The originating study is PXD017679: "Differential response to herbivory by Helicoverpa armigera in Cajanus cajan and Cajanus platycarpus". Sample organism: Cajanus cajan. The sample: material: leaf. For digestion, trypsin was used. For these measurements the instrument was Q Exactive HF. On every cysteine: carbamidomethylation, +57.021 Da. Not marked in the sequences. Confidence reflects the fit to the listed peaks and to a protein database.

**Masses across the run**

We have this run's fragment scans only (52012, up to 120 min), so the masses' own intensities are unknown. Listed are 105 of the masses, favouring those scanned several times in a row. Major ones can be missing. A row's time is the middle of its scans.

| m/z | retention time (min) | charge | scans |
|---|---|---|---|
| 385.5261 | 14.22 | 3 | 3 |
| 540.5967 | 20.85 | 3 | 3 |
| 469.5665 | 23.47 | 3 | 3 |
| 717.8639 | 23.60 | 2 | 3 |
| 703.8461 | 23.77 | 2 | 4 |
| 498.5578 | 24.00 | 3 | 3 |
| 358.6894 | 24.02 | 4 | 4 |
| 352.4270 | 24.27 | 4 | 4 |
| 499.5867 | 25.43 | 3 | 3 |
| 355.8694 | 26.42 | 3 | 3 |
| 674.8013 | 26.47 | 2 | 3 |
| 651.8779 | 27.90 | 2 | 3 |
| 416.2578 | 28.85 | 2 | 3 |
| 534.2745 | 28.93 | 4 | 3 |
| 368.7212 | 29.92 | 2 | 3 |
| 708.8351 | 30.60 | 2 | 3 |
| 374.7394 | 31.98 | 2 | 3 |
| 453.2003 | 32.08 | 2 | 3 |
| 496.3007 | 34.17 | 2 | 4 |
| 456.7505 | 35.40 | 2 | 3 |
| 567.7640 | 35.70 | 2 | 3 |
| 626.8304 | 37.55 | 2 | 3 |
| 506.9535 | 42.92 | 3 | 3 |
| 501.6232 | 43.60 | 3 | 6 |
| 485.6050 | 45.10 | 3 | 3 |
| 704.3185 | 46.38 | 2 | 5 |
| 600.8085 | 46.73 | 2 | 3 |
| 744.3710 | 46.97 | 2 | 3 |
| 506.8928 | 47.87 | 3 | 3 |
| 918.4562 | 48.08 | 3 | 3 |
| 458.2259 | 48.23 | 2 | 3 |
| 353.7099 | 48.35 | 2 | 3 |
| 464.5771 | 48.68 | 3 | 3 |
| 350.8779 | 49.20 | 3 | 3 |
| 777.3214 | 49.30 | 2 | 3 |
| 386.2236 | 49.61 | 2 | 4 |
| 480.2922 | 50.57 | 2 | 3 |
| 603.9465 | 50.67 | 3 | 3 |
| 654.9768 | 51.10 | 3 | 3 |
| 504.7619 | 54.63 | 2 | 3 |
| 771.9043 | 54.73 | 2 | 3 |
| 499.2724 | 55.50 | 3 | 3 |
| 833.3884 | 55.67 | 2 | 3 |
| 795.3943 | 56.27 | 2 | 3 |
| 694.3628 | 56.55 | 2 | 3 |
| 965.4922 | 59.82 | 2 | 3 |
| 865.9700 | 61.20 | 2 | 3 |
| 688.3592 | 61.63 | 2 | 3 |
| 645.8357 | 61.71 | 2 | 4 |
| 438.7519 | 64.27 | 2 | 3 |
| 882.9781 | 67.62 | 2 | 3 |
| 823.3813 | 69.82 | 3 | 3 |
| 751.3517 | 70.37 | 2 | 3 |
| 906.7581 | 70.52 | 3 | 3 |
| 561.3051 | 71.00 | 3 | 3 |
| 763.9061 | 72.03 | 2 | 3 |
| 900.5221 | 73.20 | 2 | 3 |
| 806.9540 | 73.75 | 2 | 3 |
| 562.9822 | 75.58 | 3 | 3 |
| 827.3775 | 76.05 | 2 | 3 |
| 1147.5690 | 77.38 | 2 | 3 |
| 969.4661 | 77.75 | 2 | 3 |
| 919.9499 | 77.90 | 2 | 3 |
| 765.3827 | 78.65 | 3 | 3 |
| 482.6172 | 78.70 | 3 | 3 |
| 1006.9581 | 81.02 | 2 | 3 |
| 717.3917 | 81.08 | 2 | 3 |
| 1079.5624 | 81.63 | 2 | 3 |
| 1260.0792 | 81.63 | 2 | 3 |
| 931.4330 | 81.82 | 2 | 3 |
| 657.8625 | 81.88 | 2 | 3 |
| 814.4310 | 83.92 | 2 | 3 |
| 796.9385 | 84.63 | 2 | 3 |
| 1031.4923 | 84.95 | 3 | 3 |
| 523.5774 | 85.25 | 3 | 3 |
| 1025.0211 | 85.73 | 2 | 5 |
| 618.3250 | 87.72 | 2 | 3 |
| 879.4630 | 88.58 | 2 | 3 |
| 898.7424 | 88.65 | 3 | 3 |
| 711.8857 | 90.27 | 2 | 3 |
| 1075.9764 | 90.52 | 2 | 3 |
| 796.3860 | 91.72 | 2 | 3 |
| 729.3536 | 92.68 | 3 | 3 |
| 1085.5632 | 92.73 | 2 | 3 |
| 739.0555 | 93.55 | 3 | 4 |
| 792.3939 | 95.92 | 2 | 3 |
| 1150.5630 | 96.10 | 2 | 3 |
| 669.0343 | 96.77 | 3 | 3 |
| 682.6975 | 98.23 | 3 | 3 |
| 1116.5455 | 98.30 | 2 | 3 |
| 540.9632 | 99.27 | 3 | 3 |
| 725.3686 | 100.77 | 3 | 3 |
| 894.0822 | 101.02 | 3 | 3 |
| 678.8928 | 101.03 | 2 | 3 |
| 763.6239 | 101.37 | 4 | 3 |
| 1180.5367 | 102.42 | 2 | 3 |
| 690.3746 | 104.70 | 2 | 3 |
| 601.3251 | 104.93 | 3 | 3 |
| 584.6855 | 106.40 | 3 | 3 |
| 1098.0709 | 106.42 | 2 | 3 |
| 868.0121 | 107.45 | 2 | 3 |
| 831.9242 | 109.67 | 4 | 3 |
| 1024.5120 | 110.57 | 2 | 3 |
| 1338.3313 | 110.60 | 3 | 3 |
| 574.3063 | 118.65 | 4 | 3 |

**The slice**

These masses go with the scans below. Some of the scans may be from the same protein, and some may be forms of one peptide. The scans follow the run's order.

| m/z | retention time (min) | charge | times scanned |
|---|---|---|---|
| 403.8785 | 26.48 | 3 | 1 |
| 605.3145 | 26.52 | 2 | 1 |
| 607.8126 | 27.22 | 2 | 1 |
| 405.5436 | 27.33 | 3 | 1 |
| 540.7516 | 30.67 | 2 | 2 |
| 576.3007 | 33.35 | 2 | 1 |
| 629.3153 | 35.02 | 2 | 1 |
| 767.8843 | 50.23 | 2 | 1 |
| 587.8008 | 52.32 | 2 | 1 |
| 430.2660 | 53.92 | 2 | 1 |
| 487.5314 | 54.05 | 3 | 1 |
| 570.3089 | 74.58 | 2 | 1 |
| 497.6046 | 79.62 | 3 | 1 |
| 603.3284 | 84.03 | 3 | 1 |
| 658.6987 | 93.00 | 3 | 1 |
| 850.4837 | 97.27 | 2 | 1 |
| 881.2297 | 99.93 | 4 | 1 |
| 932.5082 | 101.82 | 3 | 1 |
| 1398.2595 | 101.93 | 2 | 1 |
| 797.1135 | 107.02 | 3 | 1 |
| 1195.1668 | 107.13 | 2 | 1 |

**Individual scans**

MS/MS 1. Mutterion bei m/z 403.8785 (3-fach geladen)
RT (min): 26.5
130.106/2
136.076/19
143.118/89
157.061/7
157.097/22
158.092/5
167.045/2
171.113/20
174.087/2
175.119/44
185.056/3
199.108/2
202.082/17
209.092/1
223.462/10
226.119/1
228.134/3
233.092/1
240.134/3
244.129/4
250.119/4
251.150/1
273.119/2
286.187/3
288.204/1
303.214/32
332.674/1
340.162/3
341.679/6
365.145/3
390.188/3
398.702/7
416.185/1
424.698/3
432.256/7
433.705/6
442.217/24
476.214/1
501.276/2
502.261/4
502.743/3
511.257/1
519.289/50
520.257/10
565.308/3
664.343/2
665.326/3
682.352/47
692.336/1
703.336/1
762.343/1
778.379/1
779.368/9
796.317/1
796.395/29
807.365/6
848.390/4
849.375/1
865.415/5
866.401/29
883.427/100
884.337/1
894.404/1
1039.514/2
Peptide matches:
  AVGVSNYSEKR - 99%
Peak identities: 136.076: immonium Y, 143.118: a(2), 157.097: int. VG, 158.092: y(1)-NH3, 171.113: b(2), 174.087: int. SN-CO, 175.119: y(1), 202.082: int. SN, 226.119: int. GVS-H2O, 228.134: b(3), 244.129: int. GVS, 286.187: y(2)-NH3, 303.214: y(2), 332.674: y(5)-H2O^2, 341.679: y(5)^2, 365.145: int. SNY, 390.188: y(6)-NH3^2, 398.702: y(6)^2, 432.256: y(3), 433.705: y(7)-NH3^2, 442.217: y(7)^2, 501.276: y(4)-H2O, 502.261: y(4)-NH3, 519.289: y(4), 520.257: y(9)^2, 664.343: y(5)-H2O, 665.326: y(5)-NH3, 682.352: y(5), 778.379: b(8), 779.368: y(6)-NH3, 796.395: y(6), 865.415: y(7)-H2O, 866.401: y(7)-NH3, 883.427: y(7), 1039.514: y(9)

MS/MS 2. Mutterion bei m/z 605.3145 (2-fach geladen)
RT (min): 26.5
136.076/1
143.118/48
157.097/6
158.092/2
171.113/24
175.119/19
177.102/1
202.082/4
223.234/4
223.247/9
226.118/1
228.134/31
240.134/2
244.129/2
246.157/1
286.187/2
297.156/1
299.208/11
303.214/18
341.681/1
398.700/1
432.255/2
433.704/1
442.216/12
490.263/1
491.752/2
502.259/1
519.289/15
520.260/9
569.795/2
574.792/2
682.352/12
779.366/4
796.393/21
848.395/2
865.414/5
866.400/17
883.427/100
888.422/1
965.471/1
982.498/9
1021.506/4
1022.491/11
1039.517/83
Same neutral mass as scan 1, in a different charge state and at about the same time. The peaks in common include scan 1's y(5), y(5)^2, y(6), y(6)^2, y(7), y(7)^2, y(9) and y(9)^2.
Peptide matches:
  AVGVSNYSEKR - 99%
Peak identities: 136.076: immonium Y, 143.118: a(2), 157.097: int. VG, 158.092: y(1)-NH3, 171.113: b(2), 175.119: y(1), 202.082: int. SN, 226.118: int. GVS-H2O, 228.134: b(3), 244.129: int. GVS, 286.187: y(2)-NH3, 303.214: y(2), 341.681: y(5)^2, 398.700: y(6)^2, 432.255: y(3), 433.704: y(7)-NH3^2, 442.216: y(7)^2, 491.752: y(8)^2, 502.259: y(4)-NH3, 519.289: y(4), 520.260: y(9)^2, 569.795: y(10)^2, 682.352: y(5), 779.366: y(6)-NH3, 796.393: y(6), 865.414: y(7)-H2O, 866.400: y(7)-NH3, 883.427: y(7), 965.471: y(8)-NH3, 982.498: y(8), 1021.506: y(9)-H2O, 1022.491: y(9)-NH3, 1039.517: y(9)

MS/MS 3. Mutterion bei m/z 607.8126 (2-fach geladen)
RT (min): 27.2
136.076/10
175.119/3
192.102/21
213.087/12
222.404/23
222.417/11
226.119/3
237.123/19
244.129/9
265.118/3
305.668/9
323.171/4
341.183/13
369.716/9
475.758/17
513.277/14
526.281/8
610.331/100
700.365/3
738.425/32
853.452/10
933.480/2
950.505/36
Peptide matches:
  YTPDKPPSGPR - 99%
Peak identities: 136.076: immonium Y, 175.119: y(1), 213.087: int. PD, 237.123: a(2), 244.129: int. DK, 265.118: b(2), 305.668: y(6)^2, 341.183: int. PDK, 369.716: y(7)^2, 475.758: y(9)^2, 513.277: y(5), 526.281: y(10)^2, 610.331: y(6), 738.425: y(7), 853.452: y(8), 933.480: y(9)-NH3, 950.505: y(9)

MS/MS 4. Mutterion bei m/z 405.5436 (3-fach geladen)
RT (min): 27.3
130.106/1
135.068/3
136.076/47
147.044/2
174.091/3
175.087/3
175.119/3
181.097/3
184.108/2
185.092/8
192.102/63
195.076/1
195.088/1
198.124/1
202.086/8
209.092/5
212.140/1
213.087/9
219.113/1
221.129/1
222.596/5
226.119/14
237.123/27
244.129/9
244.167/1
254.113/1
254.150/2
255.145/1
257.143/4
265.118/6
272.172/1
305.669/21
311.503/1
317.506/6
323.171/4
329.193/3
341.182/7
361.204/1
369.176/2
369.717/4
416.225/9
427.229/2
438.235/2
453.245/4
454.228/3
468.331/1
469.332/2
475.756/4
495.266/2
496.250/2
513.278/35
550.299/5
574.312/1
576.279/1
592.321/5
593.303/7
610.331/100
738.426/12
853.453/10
Same neutral mass as scan 3, at another charge and at about the same time. The peaks in common include scan 3's y(1), y(5), y(6), y(6)^2, y(7), y(7)^2, y(8) and y(9)^2.
Peptide matches:
  YTPDKPPSGPR - 99%
Peak identities: 136.076: immonium Y, 175.119: y(1), 185.092: int. PS, 213.087: int. PD, 237.123: a(2), 244.129: int. DK, 255.145: y(2)-NH3, 257.143: y(5)^2, 265.118: b(2), 272.172: y(2), 305.669: y(6)^2, 317.506: y(9)^3, 329.193: y(3), 341.182: int. PDK, 361.204: y(7)-NH3^2, 369.717: y(7)^2, 416.225: y(4), 427.229: y(8)^2, 438.235: int. PDKP, 475.756: y(9)^2, 495.266: y(5)-H2O, 496.250: y(5)-NH3, 513.278: y(5), 592.321: y(6)-H2O, 593.303: y(6)-NH3, 610.331: y(6), 738.426: y(7), 853.453: y(8)

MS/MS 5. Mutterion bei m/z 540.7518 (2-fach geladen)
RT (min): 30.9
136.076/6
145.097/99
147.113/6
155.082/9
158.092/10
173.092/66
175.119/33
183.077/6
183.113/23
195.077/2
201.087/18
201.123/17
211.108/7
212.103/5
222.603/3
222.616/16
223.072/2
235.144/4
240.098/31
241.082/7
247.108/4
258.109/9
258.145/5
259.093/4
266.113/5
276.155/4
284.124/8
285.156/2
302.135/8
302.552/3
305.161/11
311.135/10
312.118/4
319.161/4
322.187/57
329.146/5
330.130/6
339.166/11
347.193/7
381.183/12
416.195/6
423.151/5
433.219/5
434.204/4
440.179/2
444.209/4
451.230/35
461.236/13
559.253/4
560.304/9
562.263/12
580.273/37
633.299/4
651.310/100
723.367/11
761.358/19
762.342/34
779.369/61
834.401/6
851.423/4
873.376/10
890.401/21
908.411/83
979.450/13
Peptide matches:
  TAEQAEEFR - 99%
Peak identities: 145.097: a(2), 155.082: b(2)-H2O, 158.092: y(1)-NH3, 173.092: b(2), 175.119: y(1), 183.077: int. AE-H2O, 201.087: int. AE, 240.098: int. EQ-H2O, 241.082: int. EE-H2O, 258.109: int. EQ, 259.093: int. EE, 284.124: b(3)-H2O, 302.135: b(3), 305.161: y(2)-NH3, 311.135: int. AEQ-H2O, 312.118: int. AEE-H2O, 322.187: y(2), 329.146: int. AEQ, 330.130: int. AEE, 381.183: y(6)-H2O^2, 433.219: y(3)-H2O, 434.204: y(3)-NH3, 451.230: y(3), 562.263: y(4)-H2O, 580.273: y(4), 633.299: y(5)-H2O, 651.310: y(5), 761.358: y(6)-H2O, 762.342: y(6)-NH3, 779.369: y(6), 890.401: y(7)-H2O, 908.411: y(7), 979.450: y(8)

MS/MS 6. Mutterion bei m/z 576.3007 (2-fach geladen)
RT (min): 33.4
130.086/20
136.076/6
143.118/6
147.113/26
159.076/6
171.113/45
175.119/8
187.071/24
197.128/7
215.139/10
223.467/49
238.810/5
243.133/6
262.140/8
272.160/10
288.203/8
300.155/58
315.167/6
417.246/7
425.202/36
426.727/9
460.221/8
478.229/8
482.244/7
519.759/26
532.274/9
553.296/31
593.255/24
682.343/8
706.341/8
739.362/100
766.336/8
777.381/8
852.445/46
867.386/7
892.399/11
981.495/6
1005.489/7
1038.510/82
Peptide matches:
  IGEIGEKYDK - 99%
Peak identities: 130.086: y(1)-NH3, 136.076: immonium Y, 143.118: a(2), 147.113: y(1), 159.076: int. GE-CO, 171.113: b(2), 187.071: int. GE, 215.139: int. EI-CO, 243.133: int. EI, 262.140: y(2), 272.160: a(3), 300.155: b(3), 315.167: int. GEK, 425.202: y(3), 426.727: y(7)^2, 478.229: int. GEKY, 482.244: y(8)-H2O^2, 519.759: y(9)^2, 553.296: y(4), 682.343: y(5), 739.362: y(6), 852.445: y(7), 981.495: y(8), 1005.489: b(9), 1038.510: y(9)

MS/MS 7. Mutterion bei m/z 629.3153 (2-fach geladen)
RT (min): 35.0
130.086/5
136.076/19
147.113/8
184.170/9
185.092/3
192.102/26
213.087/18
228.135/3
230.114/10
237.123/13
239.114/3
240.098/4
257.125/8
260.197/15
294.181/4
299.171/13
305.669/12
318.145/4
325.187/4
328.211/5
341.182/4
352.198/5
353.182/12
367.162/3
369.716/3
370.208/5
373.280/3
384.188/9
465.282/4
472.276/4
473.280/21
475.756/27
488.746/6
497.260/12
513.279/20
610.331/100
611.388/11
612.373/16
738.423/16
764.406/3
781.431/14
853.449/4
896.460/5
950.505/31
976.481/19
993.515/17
Against scan 3, this peptide measures about 43.01 Da heavier. The peaks in common include that scan's y(5), y(6) and y(6)^2. Shifted by that mass, divided by the ion's charge: scan 3's y(7) to 781.431, y(8) to 896.460, y(9) to 993.515, y(9)^2 to 497.260.
Peptide matches:
  YTPDK(+43.01)PPSGPR - 85%
  (+43.01)-YTPDKPPSGPR - 5%
These differ only in where the modification sits.
Peak identities, taking the likeliest candidate: 136.076: immonium Y, 185.092: int. PS, 213.087: int. PD, 237.123: a(2), 305.669: y(6)^2, 384.188: int. PDK(+43.01), 488.746: y(9)-NH3^2, 497.260: y(9)^2, 513.279: y(5), 610.331: y(6), 764.406: y(7)-NH3, 781.431: y(7), 896.460: y(8), 976.481: y(9)-NH3, 993.515: y(9)

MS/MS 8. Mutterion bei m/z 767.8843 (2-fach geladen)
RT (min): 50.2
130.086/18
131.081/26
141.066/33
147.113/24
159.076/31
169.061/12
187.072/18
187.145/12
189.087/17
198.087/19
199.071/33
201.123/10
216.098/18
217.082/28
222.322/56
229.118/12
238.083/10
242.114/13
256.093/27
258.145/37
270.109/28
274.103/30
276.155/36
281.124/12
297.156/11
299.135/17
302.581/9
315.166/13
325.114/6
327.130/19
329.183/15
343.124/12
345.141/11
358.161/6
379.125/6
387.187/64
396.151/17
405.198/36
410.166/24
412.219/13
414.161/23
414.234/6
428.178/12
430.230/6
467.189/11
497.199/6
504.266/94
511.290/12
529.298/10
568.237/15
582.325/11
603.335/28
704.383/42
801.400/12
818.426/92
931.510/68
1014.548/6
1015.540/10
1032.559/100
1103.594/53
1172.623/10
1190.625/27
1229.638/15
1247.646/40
Peptide matches:
  ASEGSATLNTVVEEK - 99%
Peak identities: 130.086: y(1)-NH3, 131.081: a(2), 141.066: b(2)-H2O, 147.113: y(1), 159.076: b(2), 169.061: int. EG-H2O, 187.072: int. EG, 189.087: int. SE-CO, 198.087: int. NT-H2O, 199.071: int. SE-H2O, 201.123: int. TV, 216.098: int. NT, 217.082: int. SE, 229.118: int. VE, 256.093: int. SEG-H2O, 258.145: y(2)-H2O, 270.109: b(3)-H2O, 274.103: int. SEG, 276.155: y(2), 297.156: int. NTV-H2O, 315.166: int. NTV, 327.130: b(4)-H2O, 329.183: int. TLN, 345.141: b(4), 358.161: int. VEE, 387.187: y(3)-H2O, 405.198: y(3), 414.161: b(5)-H2O, 414.234: int. NTVV, 430.230: int. TLNT, 504.266: y(4), 603.335: y(5), 704.383: y(6), 801.400: y(7)-NH3, 818.426: y(7), 931.510: y(8), 1014.548: y(9)-H2O, 1015.540: y(9)-NH3, 1032.559: y(9), 1103.594: y(10), 1172.623: y(11)-H2O, 1190.625: y(11), 1229.638: y(12)-H2O, 1247.646: y(12)

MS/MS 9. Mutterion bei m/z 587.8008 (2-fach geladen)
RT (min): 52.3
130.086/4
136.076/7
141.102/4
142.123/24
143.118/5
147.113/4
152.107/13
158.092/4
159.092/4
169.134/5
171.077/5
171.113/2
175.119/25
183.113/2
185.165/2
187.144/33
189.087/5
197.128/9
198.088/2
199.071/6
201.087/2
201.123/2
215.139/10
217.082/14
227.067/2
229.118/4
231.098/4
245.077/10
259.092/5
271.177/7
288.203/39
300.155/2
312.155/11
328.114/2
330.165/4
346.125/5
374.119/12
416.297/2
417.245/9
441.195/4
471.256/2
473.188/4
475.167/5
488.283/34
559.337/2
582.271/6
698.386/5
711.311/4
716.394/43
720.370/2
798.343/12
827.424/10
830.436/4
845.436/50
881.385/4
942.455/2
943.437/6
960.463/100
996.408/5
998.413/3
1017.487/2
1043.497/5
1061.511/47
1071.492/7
Peptide matches:
  LTDEEVAELR - 99%
Peak identities: 143.118: int. VA-CO, 158.092: y(1)-NH3, 171.113: int. VA, 175.119: y(1), 187.144: a(2), 189.087: int. TD-CO, 197.128: b(2)-H2O, 199.071: int. TD-H2O, 201.087: int. AE, 201.123: int. EV-CO, 215.139: b(2), 217.082: int. TD, 227.067: int. DE-H2O, 229.118: int. EV, 231.098: int. EE-CO, 245.077: int. DE, 259.092: int. EE, 271.177: y(2)-NH3, 288.203: y(2), 300.155: int. EVA, 312.155: b(3)-H2O, 328.114: int. TDE-H2O, 330.165: b(3), 346.125: int. TDE, 374.119: int. DEE, 417.245: y(3), 441.195: b(4)-H2O, 471.256: y(4)-NH3, 473.188: int. DEEV, 475.167: int. TDEE, 488.283: y(4), 698.386: y(6)-H2O, 716.394: y(6), 827.424: y(7)-H2O, 845.436: y(7), 942.455: y(8)-H2O, 943.437: y(8)-NH3, 960.463: y(8), 1043.497: y(9)-H2O, 1061.511: y(9)

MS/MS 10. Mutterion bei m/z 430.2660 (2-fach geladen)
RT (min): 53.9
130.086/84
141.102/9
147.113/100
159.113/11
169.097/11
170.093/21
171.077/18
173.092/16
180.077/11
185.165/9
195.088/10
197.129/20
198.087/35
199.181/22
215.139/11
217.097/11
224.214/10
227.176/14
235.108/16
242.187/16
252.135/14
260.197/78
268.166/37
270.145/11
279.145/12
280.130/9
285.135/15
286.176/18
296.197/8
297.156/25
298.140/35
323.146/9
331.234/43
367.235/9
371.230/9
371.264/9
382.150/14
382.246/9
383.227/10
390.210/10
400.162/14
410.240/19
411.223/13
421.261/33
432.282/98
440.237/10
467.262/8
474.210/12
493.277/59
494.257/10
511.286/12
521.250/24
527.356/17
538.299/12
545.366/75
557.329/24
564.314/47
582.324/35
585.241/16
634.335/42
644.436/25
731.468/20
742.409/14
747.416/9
Peptide matches:
  QSVLTALK - 99%
Peak identities: 130.086: y(1)-NH3, 147.113: y(1), 173.092: int. TA, 197.129: int. LT-H2O, 198.087: b(2)-H2O, 215.139: int. LT, 242.187: y(2)-H2O, 260.197: y(2), 268.166: int. LTA-H2O, 286.176: int. LTA, 297.156: b(3)-H2O, 298.140: b(3)-NH3, 331.234: y(3), 410.240: b(4)-H2O, 411.223: b(4)-NH3, 421.261: p-H2O^2, 432.282: y(4), 511.286: b(5)-H2O, 527.356: y(5)-H2O, 545.366: y(5), 582.324: b(6)-H2O, 644.436: y(6), 731.468: y(7)
Probable second peptide in the scan: ILIMGGTR (2+, m/z 430.75): 227.176: b(2), 390.210: y(4), 521.250: y(5), 634.335: y(6), 747.416: y(7)

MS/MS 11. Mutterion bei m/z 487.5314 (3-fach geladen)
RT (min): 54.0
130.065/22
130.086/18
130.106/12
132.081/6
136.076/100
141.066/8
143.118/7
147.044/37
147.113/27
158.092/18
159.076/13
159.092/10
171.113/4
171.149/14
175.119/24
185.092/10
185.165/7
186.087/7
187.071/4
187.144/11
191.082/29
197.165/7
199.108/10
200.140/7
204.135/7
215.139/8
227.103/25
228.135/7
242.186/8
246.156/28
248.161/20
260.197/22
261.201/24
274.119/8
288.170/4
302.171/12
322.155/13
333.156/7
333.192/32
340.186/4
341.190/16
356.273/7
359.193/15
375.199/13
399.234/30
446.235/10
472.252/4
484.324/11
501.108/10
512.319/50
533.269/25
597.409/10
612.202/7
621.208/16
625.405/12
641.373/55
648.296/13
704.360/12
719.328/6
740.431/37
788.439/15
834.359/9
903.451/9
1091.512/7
Peptide matches: unknown

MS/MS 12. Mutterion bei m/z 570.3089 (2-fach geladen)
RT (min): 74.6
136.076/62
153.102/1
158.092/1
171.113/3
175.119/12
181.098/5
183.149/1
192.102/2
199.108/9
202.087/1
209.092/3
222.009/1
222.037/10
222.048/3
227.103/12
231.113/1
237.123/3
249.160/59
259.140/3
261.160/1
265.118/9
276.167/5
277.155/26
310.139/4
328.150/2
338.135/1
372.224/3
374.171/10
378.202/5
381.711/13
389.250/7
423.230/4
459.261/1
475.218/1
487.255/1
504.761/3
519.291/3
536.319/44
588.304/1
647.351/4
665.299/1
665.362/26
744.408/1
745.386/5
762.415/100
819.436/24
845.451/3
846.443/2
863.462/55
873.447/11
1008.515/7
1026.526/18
Peptide matches:
  IYTPEFLTR - 99%
Peak identities: 136.076: immonium Y, 158.092: y(1)-NH3, 171.113: int. TP-CO, 175.119: y(1), 181.098: int. TP-H2O, 199.108: int. TP, 209.092: int. PE-H2O, 227.103: int. PE, 237.123: int. YT-CO, 249.160: a(2), 261.160: int. FL, 265.118: int. YT, 276.167: y(2), 277.155: b(2), 310.139: int. TPE-H2O, 328.150: int. TPE, 372.224: y(3)-NH3, 374.171: int. PEF, 378.202: b(3), 381.711: y(6)^2, 389.250: y(3), 423.230: y(7)-H2O^2, 475.218: int. TPEF, 487.255: int. PEFL, 504.761: y(8)-H2O^2, 519.291: y(4)-NH3, 536.319: y(4), 588.304: int. PEFLT, 647.351: y(5)-H2O, 665.362: y(5), 744.408: y(6)-H2O, 745.386: y(6)-NH3, 762.415: y(6), 845.451: y(7)-H2O, 846.443: b(7)-H2O, 863.462: y(7), 1008.515: y(8)-H2O, 1026.526: y(8)

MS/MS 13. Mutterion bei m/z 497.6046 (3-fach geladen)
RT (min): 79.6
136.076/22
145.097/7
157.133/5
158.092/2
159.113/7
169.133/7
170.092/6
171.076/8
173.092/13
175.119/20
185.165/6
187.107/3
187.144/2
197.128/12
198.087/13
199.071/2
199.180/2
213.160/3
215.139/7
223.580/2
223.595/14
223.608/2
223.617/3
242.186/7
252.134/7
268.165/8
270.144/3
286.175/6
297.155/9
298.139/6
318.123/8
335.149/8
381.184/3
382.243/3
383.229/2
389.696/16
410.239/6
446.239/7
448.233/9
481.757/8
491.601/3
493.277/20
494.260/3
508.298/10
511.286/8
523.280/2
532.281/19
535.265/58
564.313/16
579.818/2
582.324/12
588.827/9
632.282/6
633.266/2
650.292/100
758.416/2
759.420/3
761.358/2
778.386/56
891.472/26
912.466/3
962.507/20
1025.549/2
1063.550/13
Relative to scan 10, the neutral mass is about 631.27 Da heavier. Shifted by that mass: scan 10's y(1) to 778.386 (y(6) here), y(2) to 891.472 (y(7) here), y(3) to 962.507 (y(8) here), y(4) to 1063.550 (y(9) here).
Peptide matches:
  QSVLTALKDSLCR - 99%
Peak identities: 145.097: int. TA-CO, 158.092: y(1)-NH3, 159.113: int. SV-CO, 173.092: int. TA, 175.119: y(1), 185.165: int. VL-CO, 187.107: int. SV, 187.144: int. LT-CO, 197.128: int. LT-H2O, 198.087: b(2)-H2O, 199.071: b(2)-NH3, 213.160: int. VL, 215.139: int. LT, 242.186: int. LK, 268.165: int. LTA-H2O, 286.175: int. LTA, 297.155: b(3)-H2O, 298.139: b(3)-NH3, 318.123: y(2)-NH3, 335.149: y(2), 381.184: y(6)-NH3^2, 389.696: y(6)^2, 410.239: b(4)-H2O, 446.239: y(7)^2, 448.233: y(3), 481.757: y(8)^2, 491.601: p-H2O^3, 511.286: b(5)-H2O, 523.280: y(9)-H2O^2, 532.281: y(9)^2, 535.265: y(4), 579.818: y(10)-H2O^2, 582.324: b(6)-H2O, 588.827: y(10)^2, 632.282: y(5)-H2O, 633.266: y(5)-NH3, 650.292: y(5), 761.358: y(6)-NH3, 778.386: y(6), 891.472: y(7), 962.507: y(8), 1063.550: y(9)

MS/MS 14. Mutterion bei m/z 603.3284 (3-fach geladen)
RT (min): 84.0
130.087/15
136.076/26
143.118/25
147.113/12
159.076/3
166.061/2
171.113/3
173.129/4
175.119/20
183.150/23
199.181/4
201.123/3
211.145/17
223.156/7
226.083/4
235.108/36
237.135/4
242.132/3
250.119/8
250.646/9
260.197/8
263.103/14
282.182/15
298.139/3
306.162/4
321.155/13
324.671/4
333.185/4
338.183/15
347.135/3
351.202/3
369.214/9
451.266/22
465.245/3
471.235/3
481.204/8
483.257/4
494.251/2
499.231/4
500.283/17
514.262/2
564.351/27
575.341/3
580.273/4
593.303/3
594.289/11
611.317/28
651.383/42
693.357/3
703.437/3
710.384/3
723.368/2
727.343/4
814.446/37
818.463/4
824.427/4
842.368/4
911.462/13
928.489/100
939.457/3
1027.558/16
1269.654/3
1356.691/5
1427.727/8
Peptide matches:
  GIPLASNQVNYSLIYR - 99%
Peak identities: 136.076: immonium Y, 143.118: a(2), 159.076: int. AS, 171.113: b(2), 173.129: int. SL-CO, 175.119: y(1), 183.150: int. IP-CO, 201.123: int. SL, 211.145: int. IP, 282.182: int. PLA, 321.155: y(2)-NH3, 338.183: y(2), 369.214: int. PLAS, 451.266: y(3), 483.257: int. PLASN, 564.351: y(4), 611.317: int. PLASNQ, 651.383: y(5), 814.446: y(6), 911.462: y(7)-NH3, 928.489: y(7), 1027.558: y(8), 1269.654: y(10), 1356.691: y(11), 1427.727: y(12)
Probable second peptide in the scan: DFVHLDDFDKDSLLK (3+, m/z 602.97): 147.113: y(1), 260.197: y(2), 263.103: b(2), 499.231: b(4), 575.341: y(5), 703.437: y(6), 727.343: b(6), 818.463: y(7), 842.368: b(7)

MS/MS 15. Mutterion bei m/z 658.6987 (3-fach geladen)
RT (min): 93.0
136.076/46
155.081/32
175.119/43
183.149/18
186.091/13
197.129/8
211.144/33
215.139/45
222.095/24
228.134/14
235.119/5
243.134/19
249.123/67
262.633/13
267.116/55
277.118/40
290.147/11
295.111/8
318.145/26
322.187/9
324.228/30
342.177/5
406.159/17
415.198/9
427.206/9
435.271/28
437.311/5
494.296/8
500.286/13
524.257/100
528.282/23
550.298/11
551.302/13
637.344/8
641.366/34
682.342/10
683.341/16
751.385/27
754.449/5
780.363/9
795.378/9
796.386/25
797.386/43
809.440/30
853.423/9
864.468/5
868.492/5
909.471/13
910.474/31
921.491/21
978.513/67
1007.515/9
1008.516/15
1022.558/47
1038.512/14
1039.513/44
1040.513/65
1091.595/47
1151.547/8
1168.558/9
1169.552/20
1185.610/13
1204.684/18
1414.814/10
Peptide matches:
  LEPGYPLIIGGINIPHDR - 99%
Peak identities: 136.076: immonium Y, 175.119: y(1), 215.139: a(2), 228.134: int. IGG, 243.134: b(2), 262.633: y(4)^2, 290.147: y(2), 318.145: int. PGY, 324.228: int. PLI, 342.177: int. GGIN, 415.198: int. PGYP, 427.206: y(3), 437.311: int. PLII, 524.257: y(4), 528.282: int. PGYPL, 637.344: y(5), 641.366: int. PGYPLI, 751.385: y(6), 809.440: y(15)-NH3^2, 864.468: y(7), 921.491: y(8), 978.513: y(9), 1091.595: y(10), 1204.684: y(11), 1414.814: y(13)
Probable second peptide in the scan: FEELNMDLFR (2+, m/z 657.31): 277.118: b(2), 322.187: y(2), 406.159: b(3), 435.271: y(3), 550.298: y(4), 795.378: y(6)

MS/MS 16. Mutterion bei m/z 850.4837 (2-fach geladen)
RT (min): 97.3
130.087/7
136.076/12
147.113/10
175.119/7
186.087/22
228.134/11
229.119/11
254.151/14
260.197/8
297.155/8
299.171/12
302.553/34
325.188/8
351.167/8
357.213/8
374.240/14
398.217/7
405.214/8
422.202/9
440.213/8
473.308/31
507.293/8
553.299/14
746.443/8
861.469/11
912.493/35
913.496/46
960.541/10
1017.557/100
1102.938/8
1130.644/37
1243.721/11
Peptide matches:
  ANLSALLGVDSSVVNIK - 99%
Peak identities: 130.087: y(1)-NH3, 147.113: y(1), 186.087: b(2), 228.134: int. NL, 260.197: y(2), 299.171: b(3), 357.213: y(3)-NH3, 374.240: y(3), 440.213: b(5)-NH3, 473.308: y(4), 553.299: b(6)-NH3, 746.443: y(7), 861.469: y(8), 960.541: y(9), 1017.557: y(10), 1130.644: y(11), 1243.721: y(12)

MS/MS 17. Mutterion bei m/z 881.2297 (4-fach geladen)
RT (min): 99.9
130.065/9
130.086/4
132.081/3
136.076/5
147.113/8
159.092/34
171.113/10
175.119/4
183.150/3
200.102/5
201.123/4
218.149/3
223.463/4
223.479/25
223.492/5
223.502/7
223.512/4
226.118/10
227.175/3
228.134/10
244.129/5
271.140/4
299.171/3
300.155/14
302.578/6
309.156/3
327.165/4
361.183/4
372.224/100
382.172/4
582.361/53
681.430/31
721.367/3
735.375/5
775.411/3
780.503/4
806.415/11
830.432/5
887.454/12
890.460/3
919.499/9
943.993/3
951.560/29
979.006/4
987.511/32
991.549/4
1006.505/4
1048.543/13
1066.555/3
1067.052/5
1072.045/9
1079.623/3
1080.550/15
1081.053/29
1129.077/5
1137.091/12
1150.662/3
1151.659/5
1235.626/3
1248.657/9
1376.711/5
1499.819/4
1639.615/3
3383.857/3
Relative to scan 6, the neutral mass is about 2370.30 Da heavier. The peaks in common include that scan's b(2), b(3) and y(1).
Peptide matches:
  IGEIGEKYDKTPTQVSLNWLVAQGNVVPIPGAK - 99%
Peak identities: 130.086: y(1)-NH3, 136.076: immonium Y, 147.113: y(1), 159.092: immonium W, 171.113: b(2), 200.102: int. AQ, 201.123: y(2)-NH3, 218.149: y(2), 226.118: int. PGA, 228.134: int. QV, 244.129: int. DK, 271.140: int. GNV, 299.171: int. VAQ, 300.155: b(3), 309.156: int. PTQ-H2O, 327.165: int. PTQ, 372.224: y(4), 582.361: y(6), 681.430: y(7), 780.503: y(8), 830.432: b(15)^2, 890.460: b(8), 951.560: y(10), 979.006: b(18)-NH3^2, 987.511: b(18)^2, 1072.045: b(19)-NH3^2, 1079.623: y(11), 1080.550: b(19)^2, 1081.053: b(19)^2 M+1, 1137.091: b(20)^2, 1150.662: y(12)

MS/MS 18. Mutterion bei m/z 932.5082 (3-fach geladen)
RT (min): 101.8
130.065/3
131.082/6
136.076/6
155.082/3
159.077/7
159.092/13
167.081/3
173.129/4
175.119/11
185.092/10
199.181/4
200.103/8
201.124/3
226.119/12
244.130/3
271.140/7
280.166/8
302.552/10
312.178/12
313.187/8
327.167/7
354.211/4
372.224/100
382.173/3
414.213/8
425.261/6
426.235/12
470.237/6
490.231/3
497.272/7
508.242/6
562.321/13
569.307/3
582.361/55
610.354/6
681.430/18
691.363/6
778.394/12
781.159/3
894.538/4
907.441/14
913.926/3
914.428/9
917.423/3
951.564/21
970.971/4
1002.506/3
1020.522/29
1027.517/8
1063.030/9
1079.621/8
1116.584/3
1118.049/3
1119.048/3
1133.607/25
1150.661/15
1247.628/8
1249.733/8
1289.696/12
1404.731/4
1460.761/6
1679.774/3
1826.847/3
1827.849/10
Relative to scan 17, the neutral mass is about 726.39 Da lighter. Shared peaks include scan 17's y(4), y(6), y(7), y(10), y(11) and y(12).
Peptide matches:
  YDKTPTQVSLNWLVAQGNVVPIPGAK - 90%
Peak identities: 136.076: immonium Y, 155.082: int. PG, 159.092: immonium W, 200.103: int. AQ, 201.124: y(2)-NH3, 226.119: int. PGA, 244.130: int. DK, 271.140: int. GNV, 313.187: int. NVV, 327.167: int. PTQ, 354.211: y(4)-H2O, 372.224: y(4), 414.213: int. LNW, 426.235: int. PTQV, 490.231: b(4)-H2O, 508.242: b(4), 582.361: y(6), 681.430: y(7), 894.538: y(9), 951.564: y(10), 1079.621: y(11), 1150.661: y(12), 1247.628: b(11), 1249.733: y(13), 1289.696: b(24)^2

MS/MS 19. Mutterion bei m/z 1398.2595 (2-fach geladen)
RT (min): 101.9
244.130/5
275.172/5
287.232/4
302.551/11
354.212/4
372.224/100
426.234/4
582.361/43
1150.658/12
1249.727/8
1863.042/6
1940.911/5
Same neutral mass as scan 18, at another charge and at about the same time. Recurring here: that scan's y(4), y(6), y(12) and y(13).
Peptide matches:
  YDKTPTQVSLNWLVAQGNVVPIPGAK - 60%
  other - 40%
Peak identities: 244.130: int. DK, 275.172: y(3), 354.212: y(4)-H2O, 372.224: y(4), 426.234: int. PTQV, 582.361: y(6), 1150.658: y(12), 1249.727: y(13), 1863.042: y(18)

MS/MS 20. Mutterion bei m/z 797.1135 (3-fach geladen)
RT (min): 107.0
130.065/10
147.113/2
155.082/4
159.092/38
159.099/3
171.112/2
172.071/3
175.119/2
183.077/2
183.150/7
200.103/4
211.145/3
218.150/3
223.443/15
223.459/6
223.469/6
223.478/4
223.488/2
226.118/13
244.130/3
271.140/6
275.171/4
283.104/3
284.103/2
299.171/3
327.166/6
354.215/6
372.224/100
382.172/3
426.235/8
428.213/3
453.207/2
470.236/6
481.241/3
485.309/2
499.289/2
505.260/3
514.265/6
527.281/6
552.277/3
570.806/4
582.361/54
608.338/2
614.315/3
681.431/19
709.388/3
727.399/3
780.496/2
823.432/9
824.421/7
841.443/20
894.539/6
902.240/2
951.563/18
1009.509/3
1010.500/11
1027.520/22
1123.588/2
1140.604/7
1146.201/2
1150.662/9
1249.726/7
Relative to scan 18, this peptide measures about 406.18 Da lighter. Recurring here: scan 18's y(4), y(6), y(7), y(9), y(10), y(12) and y(13). Moved by the same mass: scan 18's b(11) to 841.443 (b(8) here).
Peptide matches:
  TPTQVSLNWLVAQGNVVPIPGAK - 98%
Peak identities: 147.113: y(1), 155.082: int. PG, 159.092: immonium W, 171.112: a(2), 172.071: int. GN, 183.150: int. PI-CO, 200.103: int. AQ, 211.145: int. PI, 218.150: y(2), 226.118: int. PGA, 271.140: int. GNV, 275.171: y(3), 299.171: int. VAQ, 327.166: int. PTQ, 354.215: y(4)-H2O, 372.224: y(4), 426.235: int. PTQV, 428.213: b(4), 485.309: y(5), 499.289: a(5), 527.281: b(5), 582.361: y(6), 614.315: b(6), 681.431: y(7), 709.388: b(7)-H2O, 727.399: b(7), 780.496: y(8), 823.432: b(8)-H2O, 824.421: b(8)-NH3, 841.443: b(8), 894.539: y(9), 951.563: y(10), 1009.509: b(9)-H2O, 1010.500: b(9)-NH3, 1027.520: b(9), 1123.588: b(10)-NH3, 1140.604: b(10), 1150.662: y(12), 1249.726: y(13)

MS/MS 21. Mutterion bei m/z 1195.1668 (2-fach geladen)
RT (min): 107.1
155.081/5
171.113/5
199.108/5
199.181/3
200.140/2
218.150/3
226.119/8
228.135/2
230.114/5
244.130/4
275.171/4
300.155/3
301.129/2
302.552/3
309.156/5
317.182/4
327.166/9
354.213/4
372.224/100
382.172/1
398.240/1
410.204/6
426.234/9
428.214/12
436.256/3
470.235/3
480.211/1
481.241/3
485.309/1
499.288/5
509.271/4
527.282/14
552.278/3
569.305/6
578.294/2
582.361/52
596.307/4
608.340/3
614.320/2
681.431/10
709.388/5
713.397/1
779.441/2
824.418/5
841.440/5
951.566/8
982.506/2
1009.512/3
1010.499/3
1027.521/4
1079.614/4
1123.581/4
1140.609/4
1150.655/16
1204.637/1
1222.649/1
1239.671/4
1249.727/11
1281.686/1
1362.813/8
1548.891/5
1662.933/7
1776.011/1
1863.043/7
The same neutral mass as scan 20, in a different charge state and at about the same time. The peaks in common include scan 20's y(3), y(4), y(5), y(6), y(7), y(10), y(12) and y(13).
Peptide matches:
  TPTQVSLNWLVAQGNVVPIPGAK - 99%
Peak identities: 155.081: int. PG, 171.113: a(2), 199.108: b(2), 200.140: y(2)-H2O, 218.150: y(2), 226.119: int. PGA, 228.135: int. QV, 230.114: int. TQ, 275.171: y(3), 300.155: b(3), 301.129: int. NW, 309.156: int. PTQ-H2O, 327.166: int. PTQ, 354.213: y(4)-H2O, 372.224: y(4), 410.204: b(4)-H2O, 426.234: int. PTQV, 428.214: b(4), 436.256: int. PIPGA, 485.309: y(5), 499.288: a(5), 509.271: b(5)-H2O, 527.282: b(5), 582.361: y(6), 596.307: b(6)-H2O, 614.320: b(6), 681.431: y(7), 709.388: b(7)-H2O, 824.418: b(8)-NH3, 841.440: b(8), 951.566: y(10), 1009.512: b(9)-H2O, 1010.499: b(9)-NH3, 1027.521: b(9), 1079.614: y(11), 1123.581: b(10)-NH3, 1140.609: b(10), 1150.655: y(12), 1222.649: b(11)-NH3, 1239.671: b(11), 1249.727: y(13), 1362.813: y(14), 1548.891: y(15), 1662.933: y(16), 1776.011: y(17), 1863.043: y(18)

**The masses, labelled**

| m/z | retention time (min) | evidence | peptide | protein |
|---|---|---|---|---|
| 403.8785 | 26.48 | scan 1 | AVGVSNYSEKR | NADP-dependent oxidoreductase domain-containing protein (A0A151RKD6) |
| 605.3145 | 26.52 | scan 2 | AVGVSNYSEKR | NADP-dependent oxidoreductase domain-containing protein (A0A151RKD6) |
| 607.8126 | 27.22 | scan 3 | YTPDKPPSGPR | NADP-dependent oxidoreductase domain-containing protein (A0A151RKD6) |
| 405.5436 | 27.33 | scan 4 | YTPDKPPSGPR | NADP-dependent oxidoreductase domain-containing protein (A0A151RKD6) |
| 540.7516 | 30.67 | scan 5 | TAEQAEEFR | NADP-dependent oxidoreductase domain-containing protein (A0A151RKD6) |
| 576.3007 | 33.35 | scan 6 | IGEIGEKYDK | NADP-dependent oxidoreductase domain-containing protein (A0A151RKD6) |
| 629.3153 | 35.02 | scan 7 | YTPDK(+43.01)PPSGPR (site uncertain) | NADP-dependent oxidoreductase domain-containing protein (A0A151RKD6) |
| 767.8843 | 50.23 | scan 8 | ASEGSATLNTVVEEK | NADP-dependent oxidoreductase domain-containing protein (A0A151RKD6) |
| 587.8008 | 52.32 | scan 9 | LTDEEVAELR | NADP-dependent oxidoreductase domain-containing protein (A0A151RKD6) |
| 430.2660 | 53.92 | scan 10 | QSVLTALK | NADP-dependent oxidoreductase domain-containing protein (A0A151RKD6) |
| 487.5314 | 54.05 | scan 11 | not assigned | - |
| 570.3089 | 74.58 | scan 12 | IYTPEFLTR | NADP-dependent oxidoreductase domain-containing protein (A0A151RKD6) |
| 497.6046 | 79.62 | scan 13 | QSVLTALKDSLCR | NADP-dependent oxidoreductase domain-containing protein (A0A151RKD6) |
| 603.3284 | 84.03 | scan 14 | GIPLASNQVNYSLIYR | NADP-dependent oxidoreductase domain-containing protein (A0A151RKD6) |
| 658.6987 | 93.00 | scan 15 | LEPGYPLIIGGINIPHDR | 2-C-methyl-D-erythritol 2,4-cyclodiphosphate synthase (A0A151TJV0) |
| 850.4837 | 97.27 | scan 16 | ANLSALLGVDSSVVNIK | 2-C-methyl-D-erythritol 2,4-cyclodiphosphate synthase (A0A151TJV0) |
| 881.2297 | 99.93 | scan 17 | IGEIGEKYDKTPTQVSLNWLVAQGNVVPIPGAK | NADP-dependent oxidoreductase domain-containing protein (A0A151RKD6) |
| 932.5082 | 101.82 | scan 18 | YDKTPTQVSLNWLVAQGNVVPIPGAK | NADP-dependent oxidoreductase domain-containing protein (A0A151RKD6) |
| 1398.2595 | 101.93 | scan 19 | YDKTPTQVSLNWLVAQGNVVPIPGAK (uncertain) | NADP-dependent oxidoreductase domain-containing protein (A0A151RKD6), if the peptide is right |
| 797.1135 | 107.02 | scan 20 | TPTQVSLNWLVAQGNVVPIPGAK | NADP-dependent oxidoreductase domain-containing protein (A0A151RKD6) |
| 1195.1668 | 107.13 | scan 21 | TPTQVSLNWLVAQGNVVPIPGAK | NADP-dependent oxidoreductase domain-containing protein (A0A151RKD6) |

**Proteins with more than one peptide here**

- Scans 1, 2, 3, 4, 5, 6, 7, 8, 9, 10, 12, 13, 14, 17, 18, 20 and 21: 13 peptides of NADP-dependent oxidoreductase domain-containing protein (KK1_035555, A0A151RKD6). These scans cover residues 25-39, 146-158, 195-205, 217-232, 265-275, 278-286, 294-335 and 342-351 of its 368 residues. Scan 19 may belong here too.
- Scans 15 and 16: 2 peptides of 2-C-methyl-D-erythritol 2,4-cyclodiphosphate synthase (KK1_013644, A0A151TJV0). These scans cover residues 84-101 and 186-202 of its 229 residues.